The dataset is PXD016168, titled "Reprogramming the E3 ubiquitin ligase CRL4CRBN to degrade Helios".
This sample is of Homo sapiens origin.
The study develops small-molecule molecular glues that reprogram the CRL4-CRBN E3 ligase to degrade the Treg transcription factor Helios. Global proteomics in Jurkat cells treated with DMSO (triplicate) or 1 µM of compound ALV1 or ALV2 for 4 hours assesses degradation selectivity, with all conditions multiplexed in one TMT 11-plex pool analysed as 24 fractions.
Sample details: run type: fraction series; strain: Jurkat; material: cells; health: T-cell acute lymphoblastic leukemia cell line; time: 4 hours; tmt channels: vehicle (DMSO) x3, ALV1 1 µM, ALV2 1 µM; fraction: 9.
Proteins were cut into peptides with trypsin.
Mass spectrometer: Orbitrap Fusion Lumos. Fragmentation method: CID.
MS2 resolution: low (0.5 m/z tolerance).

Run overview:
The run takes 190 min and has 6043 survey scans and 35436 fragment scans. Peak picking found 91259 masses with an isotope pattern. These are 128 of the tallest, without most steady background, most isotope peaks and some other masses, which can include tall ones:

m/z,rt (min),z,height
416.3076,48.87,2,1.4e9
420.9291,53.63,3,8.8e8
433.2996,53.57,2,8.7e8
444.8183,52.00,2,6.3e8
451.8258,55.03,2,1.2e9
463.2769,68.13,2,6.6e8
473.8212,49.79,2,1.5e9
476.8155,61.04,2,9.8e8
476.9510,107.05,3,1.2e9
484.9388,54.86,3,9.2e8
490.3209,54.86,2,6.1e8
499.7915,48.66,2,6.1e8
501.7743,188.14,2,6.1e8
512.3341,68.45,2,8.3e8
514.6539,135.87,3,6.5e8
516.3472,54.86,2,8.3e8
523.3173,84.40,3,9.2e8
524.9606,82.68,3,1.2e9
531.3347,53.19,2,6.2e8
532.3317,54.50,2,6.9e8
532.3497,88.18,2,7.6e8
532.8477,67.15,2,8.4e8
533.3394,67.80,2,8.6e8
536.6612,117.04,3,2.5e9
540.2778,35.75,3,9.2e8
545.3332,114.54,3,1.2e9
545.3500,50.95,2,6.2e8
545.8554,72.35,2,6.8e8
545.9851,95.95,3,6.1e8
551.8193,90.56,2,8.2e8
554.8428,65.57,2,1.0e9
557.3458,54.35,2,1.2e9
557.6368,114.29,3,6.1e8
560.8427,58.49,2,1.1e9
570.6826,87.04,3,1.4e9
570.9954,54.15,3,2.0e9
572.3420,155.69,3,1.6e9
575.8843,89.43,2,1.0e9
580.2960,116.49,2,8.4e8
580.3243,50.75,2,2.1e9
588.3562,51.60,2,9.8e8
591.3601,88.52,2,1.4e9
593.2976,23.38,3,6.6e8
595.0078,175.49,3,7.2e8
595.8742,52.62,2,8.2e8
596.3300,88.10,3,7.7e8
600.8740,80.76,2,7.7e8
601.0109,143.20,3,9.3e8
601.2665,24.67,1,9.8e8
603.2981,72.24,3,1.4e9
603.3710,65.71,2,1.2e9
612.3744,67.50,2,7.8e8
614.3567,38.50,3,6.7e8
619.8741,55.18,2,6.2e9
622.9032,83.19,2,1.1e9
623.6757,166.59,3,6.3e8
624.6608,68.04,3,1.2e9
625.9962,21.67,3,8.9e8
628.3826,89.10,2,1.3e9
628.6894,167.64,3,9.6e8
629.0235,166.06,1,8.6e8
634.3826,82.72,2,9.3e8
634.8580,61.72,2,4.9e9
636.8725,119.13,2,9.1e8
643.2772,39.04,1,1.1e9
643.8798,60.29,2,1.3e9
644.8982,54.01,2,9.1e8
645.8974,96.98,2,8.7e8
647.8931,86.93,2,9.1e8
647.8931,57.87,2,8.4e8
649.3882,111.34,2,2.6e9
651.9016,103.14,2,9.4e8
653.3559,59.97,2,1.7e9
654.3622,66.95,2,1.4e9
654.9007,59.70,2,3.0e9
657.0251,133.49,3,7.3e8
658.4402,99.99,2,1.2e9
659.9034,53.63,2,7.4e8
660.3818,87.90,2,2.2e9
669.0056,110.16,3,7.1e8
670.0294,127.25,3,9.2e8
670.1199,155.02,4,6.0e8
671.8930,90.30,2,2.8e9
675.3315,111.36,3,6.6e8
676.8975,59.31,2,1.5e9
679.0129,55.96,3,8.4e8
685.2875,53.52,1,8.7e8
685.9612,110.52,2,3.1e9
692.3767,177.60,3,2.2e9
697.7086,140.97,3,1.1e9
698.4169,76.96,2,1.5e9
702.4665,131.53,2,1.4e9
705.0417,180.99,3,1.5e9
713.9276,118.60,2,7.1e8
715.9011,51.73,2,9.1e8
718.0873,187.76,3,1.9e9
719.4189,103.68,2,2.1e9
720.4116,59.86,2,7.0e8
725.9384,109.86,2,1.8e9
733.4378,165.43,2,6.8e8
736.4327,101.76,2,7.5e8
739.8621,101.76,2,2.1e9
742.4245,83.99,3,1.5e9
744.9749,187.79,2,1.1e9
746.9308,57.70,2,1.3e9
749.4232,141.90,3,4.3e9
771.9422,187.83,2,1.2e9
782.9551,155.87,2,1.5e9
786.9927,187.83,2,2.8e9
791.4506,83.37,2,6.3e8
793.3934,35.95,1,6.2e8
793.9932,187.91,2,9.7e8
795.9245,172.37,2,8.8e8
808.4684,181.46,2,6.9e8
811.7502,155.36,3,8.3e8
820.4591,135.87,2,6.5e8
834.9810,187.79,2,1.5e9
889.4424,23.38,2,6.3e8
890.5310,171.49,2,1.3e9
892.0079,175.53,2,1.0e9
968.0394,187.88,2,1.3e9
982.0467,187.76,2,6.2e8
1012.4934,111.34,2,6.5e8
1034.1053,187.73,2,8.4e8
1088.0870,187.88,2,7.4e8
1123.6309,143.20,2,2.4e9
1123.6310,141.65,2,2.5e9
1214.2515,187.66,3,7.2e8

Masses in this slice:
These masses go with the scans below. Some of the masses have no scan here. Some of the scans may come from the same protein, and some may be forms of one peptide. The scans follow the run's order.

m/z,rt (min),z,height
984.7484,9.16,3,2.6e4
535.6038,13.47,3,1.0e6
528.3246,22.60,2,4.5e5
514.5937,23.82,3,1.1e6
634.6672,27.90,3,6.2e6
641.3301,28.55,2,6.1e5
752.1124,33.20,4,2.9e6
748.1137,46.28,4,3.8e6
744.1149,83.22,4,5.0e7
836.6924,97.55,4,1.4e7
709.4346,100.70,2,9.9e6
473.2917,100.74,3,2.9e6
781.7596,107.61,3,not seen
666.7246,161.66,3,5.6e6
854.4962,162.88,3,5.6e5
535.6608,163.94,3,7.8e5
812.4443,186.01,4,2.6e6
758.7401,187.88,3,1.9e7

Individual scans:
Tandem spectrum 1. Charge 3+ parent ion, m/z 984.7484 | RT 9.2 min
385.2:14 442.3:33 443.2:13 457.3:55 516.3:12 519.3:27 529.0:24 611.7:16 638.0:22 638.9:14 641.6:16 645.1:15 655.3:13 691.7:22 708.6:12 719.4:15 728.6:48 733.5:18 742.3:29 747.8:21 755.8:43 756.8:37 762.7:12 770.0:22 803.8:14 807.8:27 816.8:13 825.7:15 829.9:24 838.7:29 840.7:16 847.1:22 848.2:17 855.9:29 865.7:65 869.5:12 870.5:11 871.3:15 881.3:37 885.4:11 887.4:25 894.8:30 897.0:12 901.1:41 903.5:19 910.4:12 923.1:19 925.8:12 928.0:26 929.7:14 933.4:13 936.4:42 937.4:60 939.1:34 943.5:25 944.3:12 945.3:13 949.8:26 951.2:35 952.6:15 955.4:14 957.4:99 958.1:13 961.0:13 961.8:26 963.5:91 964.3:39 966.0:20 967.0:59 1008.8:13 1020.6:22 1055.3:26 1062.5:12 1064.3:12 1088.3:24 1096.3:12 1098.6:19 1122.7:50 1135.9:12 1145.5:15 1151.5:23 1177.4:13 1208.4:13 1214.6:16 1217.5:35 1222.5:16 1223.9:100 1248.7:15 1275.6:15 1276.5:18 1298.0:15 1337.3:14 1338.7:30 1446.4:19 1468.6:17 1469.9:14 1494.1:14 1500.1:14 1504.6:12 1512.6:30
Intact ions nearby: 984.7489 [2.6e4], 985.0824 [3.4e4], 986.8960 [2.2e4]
Sequence: (+229.16)-SSDVHSSGSSDAHMDASGPSDSDM(+15.99)PSR via the M+1 peak [very strong]
Ions assigned: {"519.3": "b_3", "742.3": "b_13²⁺", "807.8": "b_14²⁺", "865.7": "b_15²⁺", "901.1": "b_16²⁺", "910.4": "y_8", "1055.3": "y_21²⁺ or b_9-H2O", "1064.3": "y_10", "1122.7": "b_21²⁺", "1151.5": "y_11", "1217.5": "y_24²⁺", "1222.5": "y_12", "1223.9": "b_23²⁺", "1275.6": "b_11", "1468.6": "y_14"}

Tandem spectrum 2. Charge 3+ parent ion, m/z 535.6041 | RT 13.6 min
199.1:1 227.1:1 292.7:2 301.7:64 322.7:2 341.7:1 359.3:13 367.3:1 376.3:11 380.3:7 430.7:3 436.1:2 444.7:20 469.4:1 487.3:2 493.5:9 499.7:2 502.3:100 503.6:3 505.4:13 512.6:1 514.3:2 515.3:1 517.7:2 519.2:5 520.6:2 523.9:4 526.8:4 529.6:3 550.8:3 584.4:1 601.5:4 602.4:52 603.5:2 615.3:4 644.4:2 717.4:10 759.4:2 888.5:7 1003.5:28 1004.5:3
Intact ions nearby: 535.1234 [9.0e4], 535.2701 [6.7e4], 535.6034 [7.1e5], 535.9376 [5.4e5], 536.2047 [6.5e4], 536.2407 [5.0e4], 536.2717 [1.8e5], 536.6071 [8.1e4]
Sequence: (+229.16)-HYNDEDPEK(+229.16) [very strong]
Ions assigned: {"301.7": "y_3²⁺", "359.3": "y_4²⁺ or y_1-NH3", "367.3": "b_1", "376.3": "y_1", "380.3": "b_4²⁺", "444.7": "b_5²⁺", "487.3": "y_2-H2O", "493.5": "b_6-H2O²⁺", "502.3": "b_6²⁺ or a_2", "505.4": "y_2", "550.8": "b_7²⁺", "602.4": "y_3", "603.5": "y_3 M+1", "615.3": "b_8²⁺", "644.4": "b_3", "717.4": "y_4", "759.4": "b_4", "888.5": "b_5", "1003.5": "b_6", "1004.5": "b_6 M+1"}

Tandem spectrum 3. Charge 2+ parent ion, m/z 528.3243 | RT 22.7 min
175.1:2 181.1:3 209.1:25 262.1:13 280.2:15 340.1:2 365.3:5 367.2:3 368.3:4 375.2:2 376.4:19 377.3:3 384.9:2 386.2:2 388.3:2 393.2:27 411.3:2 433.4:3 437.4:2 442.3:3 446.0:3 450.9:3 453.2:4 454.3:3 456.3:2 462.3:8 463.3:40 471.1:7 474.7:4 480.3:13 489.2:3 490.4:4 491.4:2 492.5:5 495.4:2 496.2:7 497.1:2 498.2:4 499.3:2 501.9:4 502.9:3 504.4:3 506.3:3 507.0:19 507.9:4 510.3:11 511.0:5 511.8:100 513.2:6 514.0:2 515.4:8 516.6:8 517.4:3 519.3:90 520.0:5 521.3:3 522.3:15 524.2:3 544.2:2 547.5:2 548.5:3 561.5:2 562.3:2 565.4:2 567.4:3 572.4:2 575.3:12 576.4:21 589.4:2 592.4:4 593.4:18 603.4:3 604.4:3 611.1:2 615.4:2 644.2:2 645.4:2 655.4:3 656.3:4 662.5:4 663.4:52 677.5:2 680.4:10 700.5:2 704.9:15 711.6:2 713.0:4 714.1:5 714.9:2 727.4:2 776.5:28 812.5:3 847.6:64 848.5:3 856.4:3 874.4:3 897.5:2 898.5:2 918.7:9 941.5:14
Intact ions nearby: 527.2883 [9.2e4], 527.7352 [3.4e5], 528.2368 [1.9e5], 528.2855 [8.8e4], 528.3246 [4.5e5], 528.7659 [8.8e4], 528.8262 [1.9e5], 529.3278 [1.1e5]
Sequence: HAALSLSK(+229.16) [very strong]
Ions assigned: {"181.1": "a_2", "209.1": "b_2", "262.1": "b_3-H2O", "280.2": "b_3", "376.4": "y_1", "377.3": "y_1 M+1", "393.2": "b_4", "462.3": "b_5-H2O", "463.3": "y_2", "480.3": "b_5", "519.3": "p-H2O²⁺", "575.3": "b_6-H2O", "576.4": "y_3", "593.4": "b_6", "662.5": "b_7-H2O", "663.4": "y_4", "680.4": "b_7", "776.5": "y_5", "847.6": "y_6", "848.5": "y_6 M+1", "918.7": "y_7"}

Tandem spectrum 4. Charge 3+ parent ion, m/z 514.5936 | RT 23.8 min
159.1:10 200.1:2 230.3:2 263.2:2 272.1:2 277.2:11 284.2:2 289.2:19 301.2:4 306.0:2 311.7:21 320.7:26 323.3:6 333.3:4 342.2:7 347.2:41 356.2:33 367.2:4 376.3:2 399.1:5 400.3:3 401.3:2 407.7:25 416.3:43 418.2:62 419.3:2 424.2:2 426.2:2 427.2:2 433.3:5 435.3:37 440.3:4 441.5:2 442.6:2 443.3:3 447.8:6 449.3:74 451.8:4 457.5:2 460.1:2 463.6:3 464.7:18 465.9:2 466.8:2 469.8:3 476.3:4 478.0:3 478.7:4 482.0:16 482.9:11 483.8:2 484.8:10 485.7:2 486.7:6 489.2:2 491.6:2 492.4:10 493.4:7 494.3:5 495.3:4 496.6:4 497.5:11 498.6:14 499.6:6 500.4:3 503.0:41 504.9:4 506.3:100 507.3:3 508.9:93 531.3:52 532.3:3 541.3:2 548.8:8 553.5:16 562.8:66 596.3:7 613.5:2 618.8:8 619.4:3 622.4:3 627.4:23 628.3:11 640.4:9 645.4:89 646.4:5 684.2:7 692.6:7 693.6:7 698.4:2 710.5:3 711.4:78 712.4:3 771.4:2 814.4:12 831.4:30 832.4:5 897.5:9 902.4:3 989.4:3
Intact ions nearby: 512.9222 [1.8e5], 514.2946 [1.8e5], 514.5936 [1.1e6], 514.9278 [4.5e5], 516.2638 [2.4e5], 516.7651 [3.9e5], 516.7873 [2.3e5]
Sequence: (+229.16)-HGESAWNLENR [very strong]
Ions assigned: {"159.1": "imm(W)", "277.2": "b_3²⁺", "289.2": "y_2", "320.7": "b_4²⁺", "323.3": "y_5²⁺", "347.2": "b_5-H2O²⁺", "356.2": "b_5²⁺", "367.2": "b_1", "416.3": "y_6²⁺", "418.2": "y_3", "419.3": "y_3 M+1", "449.3": "b_6²⁺", "451.8": "y_7²⁺", "497.5": "b_7-H2O²⁺", "506.3": "b_7²⁺", "508.9": "p-H2O³⁺", "531.3": "y_4", "532.3": "y_4 M+1", "553.5": "b_3", "562.8": "b_8²⁺", "622.4": "b_4-H2O", "627.4": "b_9²⁺ or y_5-H2O", "640.4": "b_4", "645.4": "y_5", "646.4": "y_5 M+1", "711.4": "b_5", "712.4": "b_5 M+1", "814.4": "y_6-NH3", "831.4": "y_6", "832.4": "y_6 M+1", "897.5": "b_6", "902.4": "y_7", "989.4": "y_8"}

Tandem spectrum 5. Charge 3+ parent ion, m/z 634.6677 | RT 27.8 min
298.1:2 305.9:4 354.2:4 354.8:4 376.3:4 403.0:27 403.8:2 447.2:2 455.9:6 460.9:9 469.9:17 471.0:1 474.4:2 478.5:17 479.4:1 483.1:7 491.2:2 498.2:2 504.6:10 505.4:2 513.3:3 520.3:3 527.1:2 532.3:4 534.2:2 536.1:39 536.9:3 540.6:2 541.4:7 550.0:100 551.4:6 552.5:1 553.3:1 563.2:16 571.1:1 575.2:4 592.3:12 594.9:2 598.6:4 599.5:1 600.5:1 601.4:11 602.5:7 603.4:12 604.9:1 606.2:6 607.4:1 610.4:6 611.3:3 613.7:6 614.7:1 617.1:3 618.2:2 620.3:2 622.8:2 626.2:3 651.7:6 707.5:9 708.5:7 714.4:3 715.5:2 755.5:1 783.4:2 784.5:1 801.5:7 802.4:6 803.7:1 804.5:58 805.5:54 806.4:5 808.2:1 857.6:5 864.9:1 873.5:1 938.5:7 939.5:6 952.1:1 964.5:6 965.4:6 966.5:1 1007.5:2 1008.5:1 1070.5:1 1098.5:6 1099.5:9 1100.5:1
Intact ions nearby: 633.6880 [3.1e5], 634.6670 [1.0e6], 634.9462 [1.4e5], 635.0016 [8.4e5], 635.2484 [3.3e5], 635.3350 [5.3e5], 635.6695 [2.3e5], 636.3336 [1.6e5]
Sequence: (+229.16)-QQDLSHC(+57.02)PPPPQLR [very strong]
Ions assigned: {"354.2": "y_6²⁺", "403.0": "y_7²⁺", "460.9": "b_6-H2O²⁺", "469.9": "b_6²⁺", "513.3": "y_4", "550.0": "b_7²⁺", "551.4": "y_9²⁺", "594.9": "y_10²⁺", "601.4": "b_3", "610.4": "y_5", "707.5": "y_6", "714.4": "b_4", "715.5": "b_4 M+1", "801.5": "b_5", "804.5": "y_7", "938.5": "b_6", "964.5": "y_8", "1098.5": "b_7"}

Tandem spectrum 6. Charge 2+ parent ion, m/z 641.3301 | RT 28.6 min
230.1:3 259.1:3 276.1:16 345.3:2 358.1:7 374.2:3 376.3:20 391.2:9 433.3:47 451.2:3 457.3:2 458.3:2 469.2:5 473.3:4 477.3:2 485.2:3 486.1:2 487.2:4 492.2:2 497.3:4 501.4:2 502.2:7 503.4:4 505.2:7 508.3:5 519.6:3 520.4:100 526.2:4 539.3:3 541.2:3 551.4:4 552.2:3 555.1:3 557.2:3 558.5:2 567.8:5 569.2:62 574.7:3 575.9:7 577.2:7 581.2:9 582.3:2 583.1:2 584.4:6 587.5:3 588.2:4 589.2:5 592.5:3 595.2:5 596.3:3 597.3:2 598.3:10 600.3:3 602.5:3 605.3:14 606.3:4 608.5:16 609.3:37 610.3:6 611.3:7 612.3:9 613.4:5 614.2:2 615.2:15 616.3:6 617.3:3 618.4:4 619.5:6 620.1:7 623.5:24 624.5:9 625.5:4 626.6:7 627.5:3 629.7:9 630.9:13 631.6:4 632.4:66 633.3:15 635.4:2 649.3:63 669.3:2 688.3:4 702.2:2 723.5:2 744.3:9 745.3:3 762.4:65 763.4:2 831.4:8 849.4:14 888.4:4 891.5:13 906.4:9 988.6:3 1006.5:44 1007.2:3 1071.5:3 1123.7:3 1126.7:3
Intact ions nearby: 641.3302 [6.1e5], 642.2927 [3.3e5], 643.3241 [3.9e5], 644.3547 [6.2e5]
Sequence: FQDELESGK(+229.16) [very strong]
Ions assigned: {"259.1": "b_2-NH3", "276.1": "b_2", "374.2": "b_3-NH3", "376.3": "y_1", "391.2": "b_3", "433.3": "y_2", "520.4": "y_3", "605.3": "a_5", "615.2": "b_5-H2O", "632.4": "p-H2O²⁺", "649.3": "y_4", "744.3": "b_6-H2O", "762.4": "y_5 or b_6", "831.4": "b_7-H2O", "849.4": "b_7", "888.4": "b_8-H2O", "891.5": "y_6", "906.4": "b_8", "988.6": "y_7-H2O", "1006.5": "y_7"}

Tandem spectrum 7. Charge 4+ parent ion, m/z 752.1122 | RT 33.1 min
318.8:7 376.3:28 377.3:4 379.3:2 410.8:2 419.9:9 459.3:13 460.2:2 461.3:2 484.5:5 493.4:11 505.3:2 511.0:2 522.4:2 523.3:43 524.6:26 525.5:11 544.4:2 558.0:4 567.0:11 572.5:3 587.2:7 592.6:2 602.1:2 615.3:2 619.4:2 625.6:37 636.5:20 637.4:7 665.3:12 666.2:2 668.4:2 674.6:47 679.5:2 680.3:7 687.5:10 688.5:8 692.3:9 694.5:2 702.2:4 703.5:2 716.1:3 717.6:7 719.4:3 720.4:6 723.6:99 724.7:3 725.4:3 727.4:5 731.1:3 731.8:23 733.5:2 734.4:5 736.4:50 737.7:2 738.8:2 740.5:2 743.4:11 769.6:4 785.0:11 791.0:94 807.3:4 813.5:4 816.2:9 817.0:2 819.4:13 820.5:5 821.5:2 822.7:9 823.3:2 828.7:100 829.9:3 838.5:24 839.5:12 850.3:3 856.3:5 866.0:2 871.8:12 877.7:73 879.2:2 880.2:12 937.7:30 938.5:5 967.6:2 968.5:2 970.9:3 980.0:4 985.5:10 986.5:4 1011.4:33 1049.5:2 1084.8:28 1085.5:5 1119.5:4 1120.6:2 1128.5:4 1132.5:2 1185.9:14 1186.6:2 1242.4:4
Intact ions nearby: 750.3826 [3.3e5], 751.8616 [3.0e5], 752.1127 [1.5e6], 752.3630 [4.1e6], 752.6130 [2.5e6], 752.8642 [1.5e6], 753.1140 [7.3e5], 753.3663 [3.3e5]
Sequence: (+229.16)-RQENPGHPGGAGGGEQDFM(+15.99)SDLM(+15.99)K(+229.16) [very strong]
Ions assigned: {"376.3": "y_1", "377.3": "y_1 M+1", "419.9": "y_5²⁺", "493.4": "y_6²⁺", "523.3": "y_2", "567.0": "y_7²⁺", "625.6": "b_17³⁺", "636.5": "y_3", "637.4": "y_3 M+1", "674.6": "b_18³⁺", "694.5": "b_12²⁺", "734.4": "y_4-NH3", "791.0": "b_21³⁺", "816.2": "b_15²⁺", "828.7": "b_22³⁺", "838.5": "y_5", "839.5": "y_5 M+1", "877.7": "b_23³⁺", "880.2": "b_16²⁺", "937.7": "b_17²⁺", "967.6": "y_6-H2O", "968.5": "y_6-H2O M+1", "985.5": "y_6", "986.5": "y_6 M+1", "1011.4": "b_18²⁺", "1084.8": "b_19²⁺", "1185.9": "b_21²⁺"}

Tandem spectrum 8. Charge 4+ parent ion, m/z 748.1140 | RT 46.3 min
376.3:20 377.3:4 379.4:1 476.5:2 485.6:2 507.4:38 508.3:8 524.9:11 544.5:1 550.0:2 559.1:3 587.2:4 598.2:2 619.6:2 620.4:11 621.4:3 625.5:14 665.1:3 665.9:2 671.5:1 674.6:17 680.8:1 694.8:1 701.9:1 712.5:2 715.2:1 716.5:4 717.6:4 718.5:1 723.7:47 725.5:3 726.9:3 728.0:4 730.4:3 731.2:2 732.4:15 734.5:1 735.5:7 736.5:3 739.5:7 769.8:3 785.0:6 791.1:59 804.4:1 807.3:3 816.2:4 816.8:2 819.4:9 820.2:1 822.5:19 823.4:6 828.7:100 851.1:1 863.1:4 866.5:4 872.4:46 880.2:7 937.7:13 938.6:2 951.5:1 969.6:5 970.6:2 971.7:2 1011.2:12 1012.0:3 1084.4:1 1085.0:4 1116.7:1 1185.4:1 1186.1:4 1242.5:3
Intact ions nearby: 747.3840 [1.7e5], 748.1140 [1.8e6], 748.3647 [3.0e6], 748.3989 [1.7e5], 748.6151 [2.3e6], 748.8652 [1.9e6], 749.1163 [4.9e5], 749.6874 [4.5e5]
Relative to scan 7, this peptide measures about 15.99 Da lighter. Shared peaks include that scan's b_15²⁺, b_17²⁺, b_18²⁺, b_18³⁺, b_21³⁺, b_22³⁺ and y_1. Shifted by that mass, divided by the ion's charge: scan 7's b_23³⁺ to 872.4, y_2 to 507.4, y_3 to 620.4, y_5 to 822.5, y_6 to 969.6.
Sequence: (+229.16)-RQENPGHPGGAGGGEQDFM(+15.99)SDLMK(+229.16) [very strong]
Ions assigned: {"376.3": "y_1", "377.3": "y_1 M+1", "507.4": "y_2", "508.3": "y_2 M+1", "524.9": "b_7²⁺", "620.4": "y_3", "621.4": "y_3 M+1", "625.5": "b_3-H2O or b_17³⁺", "674.6": "b_18³⁺", "735.5": "y_4", "736.5": "y_4 M+1", "739.5": "b_4-H2O", "791.1": "b_21³⁺", "816.2": "b_15²⁺", "822.5": "y_5", "823.4": "y_5 M+1", "828.7": "b_22³⁺", "872.4": "b_23³⁺", "937.7": "b_17²⁺", "969.6": "y_6", "970.6": "y_6 M+1", "971.7": "y_17²⁺", "1011.2": "b_18²⁺"}

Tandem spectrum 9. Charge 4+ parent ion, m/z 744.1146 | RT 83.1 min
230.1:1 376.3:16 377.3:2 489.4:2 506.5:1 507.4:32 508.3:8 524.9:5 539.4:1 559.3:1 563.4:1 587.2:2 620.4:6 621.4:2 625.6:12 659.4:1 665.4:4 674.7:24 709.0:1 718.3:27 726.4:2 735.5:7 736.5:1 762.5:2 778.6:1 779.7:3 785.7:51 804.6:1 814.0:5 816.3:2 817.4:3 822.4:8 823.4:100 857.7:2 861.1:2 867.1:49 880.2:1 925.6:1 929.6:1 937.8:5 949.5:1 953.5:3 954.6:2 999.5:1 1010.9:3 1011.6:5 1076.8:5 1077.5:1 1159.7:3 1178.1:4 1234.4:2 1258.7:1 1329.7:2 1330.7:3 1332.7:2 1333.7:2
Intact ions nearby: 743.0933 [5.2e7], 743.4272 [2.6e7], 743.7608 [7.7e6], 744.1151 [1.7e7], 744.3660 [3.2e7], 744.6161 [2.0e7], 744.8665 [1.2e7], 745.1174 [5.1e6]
Against scan 8, this peptide measures about 16.00 Da lighter. Recurring here: scan 8's b_7²⁺, b_17²⁺, b_18²⁺, b_18³⁺, y_1, y_2, y_3 and y_4. Shifted by that mass, divided by the ion's charge: scan 8's b_21³⁺ to 785.7, b_22³⁺ to 823.4, b_23³⁺ to 867.1, y_6 to 953.5.
Sequence: (+229.16)-RQENPGHPGGAGGGEQDFMSDLMK(+229.16) [very strong]
Ions assigned: {"376.3": "y_1", "377.3": "y_1 M+1", "507.4": "y_2", "508.3": "y_2 M+1", "524.9": "b_7²⁺", "620.4": "y_3", "621.4": "y_3 M+1", "625.6": "b_17³⁺", "674.7": "b_18³⁺", "718.3": "b_19³⁺ or y_4-NH3", "735.5": "y_4", "736.5": "y_4 M+1", "785.7": "b_21³⁺", "823.4": "b_22³⁺", "867.1": "b_23³⁺", "937.8": "b_17²⁺", "953.5": "y_6", "954.6": "y_6 M+1", "1010.9": "b_18²⁺", "1076.8": "b_19²⁺", "1234.4": "b_22²⁺", "1330.7": "b_11"}

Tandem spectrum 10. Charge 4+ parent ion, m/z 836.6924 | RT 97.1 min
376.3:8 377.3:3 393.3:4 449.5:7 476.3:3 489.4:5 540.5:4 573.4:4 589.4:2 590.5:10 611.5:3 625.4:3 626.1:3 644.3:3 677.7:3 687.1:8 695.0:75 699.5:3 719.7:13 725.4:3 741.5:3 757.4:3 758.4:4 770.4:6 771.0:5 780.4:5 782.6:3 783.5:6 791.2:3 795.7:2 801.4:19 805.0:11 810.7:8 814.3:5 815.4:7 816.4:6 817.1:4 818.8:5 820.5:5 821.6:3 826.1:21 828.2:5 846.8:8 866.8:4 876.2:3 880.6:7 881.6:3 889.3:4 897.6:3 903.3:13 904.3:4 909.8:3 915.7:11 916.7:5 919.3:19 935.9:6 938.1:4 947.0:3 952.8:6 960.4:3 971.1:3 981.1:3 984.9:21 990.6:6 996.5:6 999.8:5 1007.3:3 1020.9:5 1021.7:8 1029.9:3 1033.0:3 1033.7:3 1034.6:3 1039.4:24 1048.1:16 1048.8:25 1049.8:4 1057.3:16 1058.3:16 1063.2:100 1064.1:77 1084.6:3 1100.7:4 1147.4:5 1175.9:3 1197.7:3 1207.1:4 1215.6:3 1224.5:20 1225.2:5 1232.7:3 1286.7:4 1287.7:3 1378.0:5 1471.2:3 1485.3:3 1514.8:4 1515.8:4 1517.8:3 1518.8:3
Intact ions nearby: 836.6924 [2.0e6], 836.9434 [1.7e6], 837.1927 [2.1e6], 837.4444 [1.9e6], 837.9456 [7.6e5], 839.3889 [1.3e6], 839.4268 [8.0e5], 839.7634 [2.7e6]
Sequence: (+229.16)-YFSNRPGPTPGC(+57.02)QLPRPNC(+57.02)PVETLK(+229.16) [very strong]
Ions assigned: {"376.3": "y_1", "377.3": "y_1 M+1", "393.3": "b_1", "489.4": "y_2", "540.5": "b_2", "590.5": "y_3", "719.7": "y_4", "741.5": "b_4", "801.4": "y_5-NH3", "846.8": "b_13²⁺", "903.3": "b_14²⁺", "915.7": "y_6", "916.7": "y_6 M+1", "919.3": "b_22³⁺", "971.1": "y_14²⁺", "984.9": "y_24³⁺", "999.8": "y_15²⁺", "1039.4": "y_16-H2O²⁺", "1048.1": "y_16²⁺", "1175.9": "y_19²⁺", "1224.5": "y_20²⁺", "1286.7": "y_9", "1287.7": "y_9 M+1"}

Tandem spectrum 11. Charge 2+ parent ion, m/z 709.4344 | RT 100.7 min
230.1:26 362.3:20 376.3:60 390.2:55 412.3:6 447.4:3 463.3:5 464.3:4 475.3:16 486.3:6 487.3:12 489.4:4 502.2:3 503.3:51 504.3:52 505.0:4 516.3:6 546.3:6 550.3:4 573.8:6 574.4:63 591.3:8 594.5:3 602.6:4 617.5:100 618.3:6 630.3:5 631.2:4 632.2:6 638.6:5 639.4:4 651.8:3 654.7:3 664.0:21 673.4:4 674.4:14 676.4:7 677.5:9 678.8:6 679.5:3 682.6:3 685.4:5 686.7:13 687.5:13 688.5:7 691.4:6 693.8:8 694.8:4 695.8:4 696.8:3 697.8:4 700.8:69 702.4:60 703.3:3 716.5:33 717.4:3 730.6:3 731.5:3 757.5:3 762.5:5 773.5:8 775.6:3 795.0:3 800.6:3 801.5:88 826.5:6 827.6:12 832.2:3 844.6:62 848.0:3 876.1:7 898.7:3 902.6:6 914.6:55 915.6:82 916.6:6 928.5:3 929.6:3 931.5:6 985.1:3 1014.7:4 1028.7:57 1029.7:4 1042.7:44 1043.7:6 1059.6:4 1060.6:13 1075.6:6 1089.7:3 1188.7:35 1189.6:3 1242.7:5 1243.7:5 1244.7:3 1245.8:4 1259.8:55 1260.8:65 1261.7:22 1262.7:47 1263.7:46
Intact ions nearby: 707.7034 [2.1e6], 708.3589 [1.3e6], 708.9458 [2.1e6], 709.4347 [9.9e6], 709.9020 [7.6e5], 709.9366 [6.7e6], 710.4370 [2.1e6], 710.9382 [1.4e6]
Sequence: (+229.16)-C(+57.02)LAQVLQK(+229.16) [very strong]
Ions assigned: {"362.3": "a_1", "376.3": "y_1", "390.2": "b_1", "475.3": "a_2", "487.3": "y_2-NH3", "503.3": "b_2", "504.3": "y_2", "546.3": "a_3", "574.4": "b_3", "617.5": "y_3", "618.3": "y_3 M+1", "674.4": "a_4", "685.4": "b_4-NH3", "700.8": "p-H2O²⁺", "702.4": "b_4", "703.3": "b_4 M+1", "716.5": "y_4", "717.4": "y_4 M+1", "801.5": "b_5", "826.5": "y_5-H2O", "827.6": "y_5-NH3", "844.6": "y_5", "898.7": "y_6-NH3", "914.6": "b_6", "915.6": "y_6", "916.6": "y_6 M+1", "1028.7": "y_7", "1029.7": "y_7 M+1", "1042.7": "b_7", "1043.7": "b_7 M+1"}

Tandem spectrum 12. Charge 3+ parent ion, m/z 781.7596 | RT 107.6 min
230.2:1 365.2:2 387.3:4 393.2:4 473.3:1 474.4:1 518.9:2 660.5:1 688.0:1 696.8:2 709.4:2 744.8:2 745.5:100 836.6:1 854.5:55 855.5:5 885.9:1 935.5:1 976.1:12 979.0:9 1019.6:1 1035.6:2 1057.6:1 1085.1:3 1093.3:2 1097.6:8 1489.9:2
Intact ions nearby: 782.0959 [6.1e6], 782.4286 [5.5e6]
Sequence: (+229.16)-YPVAGYRPLQDPPSADLVR [very strong]
Ions assigned: {"387.3": "y_3", "393.2": "b_1", "745.5": "b_11²⁺", "854.5": "y_8", "855.5": "y_8 M+1", "976.1": "y_18²⁺", "979.0": "b_16²⁺", "1085.1": "b_18²⁺", "1097.6": "y_10", "1489.9": "b_11"}

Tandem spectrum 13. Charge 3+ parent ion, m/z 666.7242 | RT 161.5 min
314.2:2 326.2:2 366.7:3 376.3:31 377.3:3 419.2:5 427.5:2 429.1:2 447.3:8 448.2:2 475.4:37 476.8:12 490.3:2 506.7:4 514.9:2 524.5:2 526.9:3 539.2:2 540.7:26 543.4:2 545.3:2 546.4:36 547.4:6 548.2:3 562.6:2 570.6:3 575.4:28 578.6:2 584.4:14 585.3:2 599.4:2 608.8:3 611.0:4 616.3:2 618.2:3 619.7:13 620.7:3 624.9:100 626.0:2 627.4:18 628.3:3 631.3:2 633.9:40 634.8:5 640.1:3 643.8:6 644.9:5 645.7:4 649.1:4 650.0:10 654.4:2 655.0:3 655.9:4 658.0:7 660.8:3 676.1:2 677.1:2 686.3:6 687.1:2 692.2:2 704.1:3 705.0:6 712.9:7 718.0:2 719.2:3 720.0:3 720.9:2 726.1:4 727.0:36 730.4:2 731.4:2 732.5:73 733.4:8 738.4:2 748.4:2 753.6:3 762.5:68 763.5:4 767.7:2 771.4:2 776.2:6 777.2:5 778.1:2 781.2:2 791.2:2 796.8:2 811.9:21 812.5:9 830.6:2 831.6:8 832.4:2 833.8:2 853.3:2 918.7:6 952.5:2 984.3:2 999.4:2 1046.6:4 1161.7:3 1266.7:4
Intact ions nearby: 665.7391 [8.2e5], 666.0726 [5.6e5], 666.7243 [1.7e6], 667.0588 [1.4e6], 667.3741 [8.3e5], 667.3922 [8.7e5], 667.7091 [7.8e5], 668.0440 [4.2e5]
Sequence: (+229.16)-LFHPLDQSVWAVK(+229.16) [very strong]
Ions assigned: {"366.7": "y_4²⁺", "376.3": "y_1", "377.3": "y_1 M+1", "419.2": "b_5²⁺", "475.4": "y_2", "476.8": "b_6²⁺", "490.3": "b_2", "540.7": "b_7²⁺", "546.4": "y_3", "547.4": "y_3 M+1", "575.4": "b_8-H2O²⁺", "584.4": "b_8²⁺", "624.9": "b_9-H2O²⁺", "627.4": "b_3", "628.3": "b_3 M+1", "633.9": "b_9²⁺", "727.0": "b_10²⁺", "732.5": "y_4", "733.4": "y_4 M+1", "762.5": "b_11²⁺", "811.9": "b_12²⁺", "831.6": "y_5", "832.4": "y_5 M+1", "918.7": "y_6", "952.5": "b_6", "1046.6": "y_7", "1161.7": "y_8", "1266.7": "b_9"}

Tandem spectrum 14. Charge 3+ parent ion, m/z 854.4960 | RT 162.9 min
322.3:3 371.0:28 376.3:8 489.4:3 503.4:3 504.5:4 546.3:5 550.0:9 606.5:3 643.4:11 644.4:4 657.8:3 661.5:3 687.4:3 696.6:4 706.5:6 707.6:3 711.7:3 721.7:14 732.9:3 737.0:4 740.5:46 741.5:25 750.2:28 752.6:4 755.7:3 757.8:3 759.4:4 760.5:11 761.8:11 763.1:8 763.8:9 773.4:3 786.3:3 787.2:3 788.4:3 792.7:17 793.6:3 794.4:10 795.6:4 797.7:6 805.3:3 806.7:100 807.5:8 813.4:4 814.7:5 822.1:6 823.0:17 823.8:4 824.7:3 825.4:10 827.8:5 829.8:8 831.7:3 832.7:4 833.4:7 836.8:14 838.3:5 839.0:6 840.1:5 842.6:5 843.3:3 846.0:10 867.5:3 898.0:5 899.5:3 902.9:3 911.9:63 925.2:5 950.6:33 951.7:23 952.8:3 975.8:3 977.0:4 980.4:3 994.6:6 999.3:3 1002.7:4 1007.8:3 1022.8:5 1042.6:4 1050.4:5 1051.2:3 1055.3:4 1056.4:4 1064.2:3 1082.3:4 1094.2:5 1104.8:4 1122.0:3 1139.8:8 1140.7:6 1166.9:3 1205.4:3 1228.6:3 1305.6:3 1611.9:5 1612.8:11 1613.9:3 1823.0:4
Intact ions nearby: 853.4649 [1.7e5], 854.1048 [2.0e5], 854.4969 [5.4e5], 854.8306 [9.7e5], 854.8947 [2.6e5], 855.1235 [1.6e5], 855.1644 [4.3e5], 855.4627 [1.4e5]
Sequence: (+229.16)-QLRPDSGDTLEGLPLPPGLK(+229.16) [very strong]
Ions assigned: {"371.0": "y_5²⁺", "376.3": "y_1", "489.4": "y_2", "546.3": "y_3", "550.0": "b_8²⁺", "643.4": "y_4", "644.4": "y_4 M+1", "706.5": "b_4-H2O", "707.6": "b_4-H2O M+1", "721.7": "b_11²⁺", "740.5": "y_5", "741.5": "y_5 M+1", "750.2": "b_12²⁺", "806.7": "b_13²⁺", "846.0": "b_14-H2O²⁺", "911.9": "b_15²⁺", "950.6": "y_7", "951.7": "y_7 M+1", "1611.9": "b_13"}

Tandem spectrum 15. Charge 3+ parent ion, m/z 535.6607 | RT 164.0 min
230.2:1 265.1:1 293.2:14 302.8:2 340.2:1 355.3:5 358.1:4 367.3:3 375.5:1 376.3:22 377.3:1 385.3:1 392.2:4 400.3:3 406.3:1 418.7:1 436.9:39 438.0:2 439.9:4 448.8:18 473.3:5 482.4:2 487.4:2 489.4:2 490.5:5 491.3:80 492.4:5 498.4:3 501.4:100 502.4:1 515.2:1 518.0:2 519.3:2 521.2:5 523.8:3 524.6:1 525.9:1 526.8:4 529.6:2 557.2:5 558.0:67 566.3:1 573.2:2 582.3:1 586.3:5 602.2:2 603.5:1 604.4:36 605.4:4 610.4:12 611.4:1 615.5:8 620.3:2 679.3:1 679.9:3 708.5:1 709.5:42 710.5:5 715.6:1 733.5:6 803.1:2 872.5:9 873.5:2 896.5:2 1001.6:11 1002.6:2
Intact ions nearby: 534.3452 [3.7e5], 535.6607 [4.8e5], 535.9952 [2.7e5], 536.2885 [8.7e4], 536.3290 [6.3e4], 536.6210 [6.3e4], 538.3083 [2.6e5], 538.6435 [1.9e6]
Sequence: (+229.16)-GIPIVYELDK(+229.16) [very strong]
Ions assigned: {"355.3": "b_5²⁺", "367.3": "y_4²⁺", "376.3": "y_1", "377.3": "y_1 M+1", "400.3": "b_2", "436.9": "b_6²⁺", "439.9": "y_5-H2O²⁺", "448.8": "y_5²⁺", "473.3": "y_2-H2O", "491.3": "y_2", "498.4": "y_6²⁺", "501.4": "b_7²⁺", "558.0": "b_8²⁺", "586.3": "y_3-H2O", "604.4": "y_3", "605.4": "y_3 M+1", "610.4": "b_4", "611.4": "b_4 M+1", "615.5": "b_9²⁺", "709.5": "b_5", "710.5": "b_5 M+1", "733.5": "y_4", "872.5": "b_6", "873.5": "b_6 M+1", "1001.6": "b_7", "1002.6": "b_7 M+1"}

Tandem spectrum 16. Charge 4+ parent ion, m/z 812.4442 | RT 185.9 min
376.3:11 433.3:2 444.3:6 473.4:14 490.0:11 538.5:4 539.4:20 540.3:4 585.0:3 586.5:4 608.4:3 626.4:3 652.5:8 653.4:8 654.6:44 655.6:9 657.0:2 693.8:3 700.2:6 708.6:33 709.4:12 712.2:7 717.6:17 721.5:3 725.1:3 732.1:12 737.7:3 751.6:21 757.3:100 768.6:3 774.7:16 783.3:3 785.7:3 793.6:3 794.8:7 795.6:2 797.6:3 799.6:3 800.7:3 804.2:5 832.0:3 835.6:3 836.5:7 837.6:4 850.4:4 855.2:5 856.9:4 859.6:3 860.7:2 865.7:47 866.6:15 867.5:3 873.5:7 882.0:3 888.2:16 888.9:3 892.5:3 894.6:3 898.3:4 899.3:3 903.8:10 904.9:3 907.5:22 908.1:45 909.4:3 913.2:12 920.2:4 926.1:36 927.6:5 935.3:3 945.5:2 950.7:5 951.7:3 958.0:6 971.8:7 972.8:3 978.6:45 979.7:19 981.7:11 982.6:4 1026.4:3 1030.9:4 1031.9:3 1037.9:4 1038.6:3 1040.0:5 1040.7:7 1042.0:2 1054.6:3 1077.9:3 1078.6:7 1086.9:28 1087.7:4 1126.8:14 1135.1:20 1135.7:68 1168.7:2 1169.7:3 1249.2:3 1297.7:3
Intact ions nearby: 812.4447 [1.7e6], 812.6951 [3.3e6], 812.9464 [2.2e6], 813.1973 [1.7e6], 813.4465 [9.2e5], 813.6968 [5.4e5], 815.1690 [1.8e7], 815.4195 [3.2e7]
Sequence: (+229.16)-TLPLPNLPPLHYLDQHNQNC(+57.02)LYK(+229.16) [very strong]
Ions assigned: {"376.3": "y_1", "444.3": "b_2", "490.0": "b_7²⁺", "539.4": "y_2", "540.3": "y_2 M+1", "652.5": "y_3", "654.6": "b_4", "655.6": "b_4 M+1", "717.6": "y_9²⁺", "732.1": "b_17³⁺", "751.6": "b_5", "757.3": "y_16³⁺", "774.7": "b_18³⁺ or y_10²⁺", "865.7": "b_6", "866.6": "b_6 M+1", "903.8": "b_21³⁺ or y_12-H2O²⁺", "907.5": "b_14²⁺", "913.2": "y_12²⁺", "978.6": "b_7", "979.7": "b_7 M+1", "981.7": "y_13²⁺", "1054.6": "y_6", "1086.9": "y_15²⁺", "1135.1": "y_16²⁺", "1168.7": "y_7"}

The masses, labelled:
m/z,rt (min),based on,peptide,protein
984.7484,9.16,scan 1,(+229.16)-SSDVHSSGSSDAHMDASGPSDSDM(+15.99)PSR via the M+1 peak,U2SURP
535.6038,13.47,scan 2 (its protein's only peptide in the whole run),(+229.16)-HYNDEDPEK(+229.16),MYB (rests on one peptide)
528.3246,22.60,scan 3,HAALSLSK(+229.16),ILKAP
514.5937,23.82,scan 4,(+229.16)-HGESAWNLENR,PGAM1
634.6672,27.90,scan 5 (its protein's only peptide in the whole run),(+229.16)-QQDLSHC(+57.02)PPPPQLR,SUPT20H (rests on one peptide)
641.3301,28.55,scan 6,FQDELESGK(+229.16),U2SURP
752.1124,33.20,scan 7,(+229.16)-RQENPGHPGGAGGGEQDFM(+15.99)SDLM(+15.99)K(+229.16),APBB1IP
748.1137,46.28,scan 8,(+229.16)-RQENPGHPGGAGGGEQDFM(+15.99)SDLMK(+229.16),APBB1IP
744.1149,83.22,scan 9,(+229.16)-RQENPGHPGGAGGGEQDFMSDLMK(+229.16),APBB1IP
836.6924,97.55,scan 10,(+229.16)-YFSNRPGPTPGC(+57.02)QLPRPNC(+57.02)PVETLK(+229.16),CDK7
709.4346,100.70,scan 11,(+229.16)-C(+57.02)LAQVLQK(+229.16),CLASP1
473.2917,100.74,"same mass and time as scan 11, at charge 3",(+229.16)-C(+57.02)LAQVLQK(+229.16),CLASP1
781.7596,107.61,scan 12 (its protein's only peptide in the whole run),(+229.16)-YPVAGYRPLQDPPSADLVR,RNF123 (rests on one peptide)
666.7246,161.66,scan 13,(+229.16)-LFHPLDQSVWAVK(+229.16),OSBPL5
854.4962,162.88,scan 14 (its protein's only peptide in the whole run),(+229.16)-QLRPDSGDTLEGLPLPPGLK(+229.16),SPSB3 (rests on one peptide)
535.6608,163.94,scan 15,(+229.16)-GIPIVYELDK(+229.16),PGAM1 (or a close relative)
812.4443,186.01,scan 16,(+229.16)-TLPLPNLPPLHYLDQHNQNC(+57.02)LYK(+229.16),AZI2
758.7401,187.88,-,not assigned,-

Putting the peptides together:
- Scans 1 and 6: 2 peptides of U2 snRNP-associated SURP motif-containing protein (U2SURP, O15042). These scans cover residues 18-44 and 854-862 of its 1029 residues.
- Scans 4 and 15: 2 peptides of Phosphoglycerate mutase 1 (PGAM1, P18669). These scans cover residues 11-21 and 213-222 of its 254 residues. 1 of the peptides could also come from a close relative.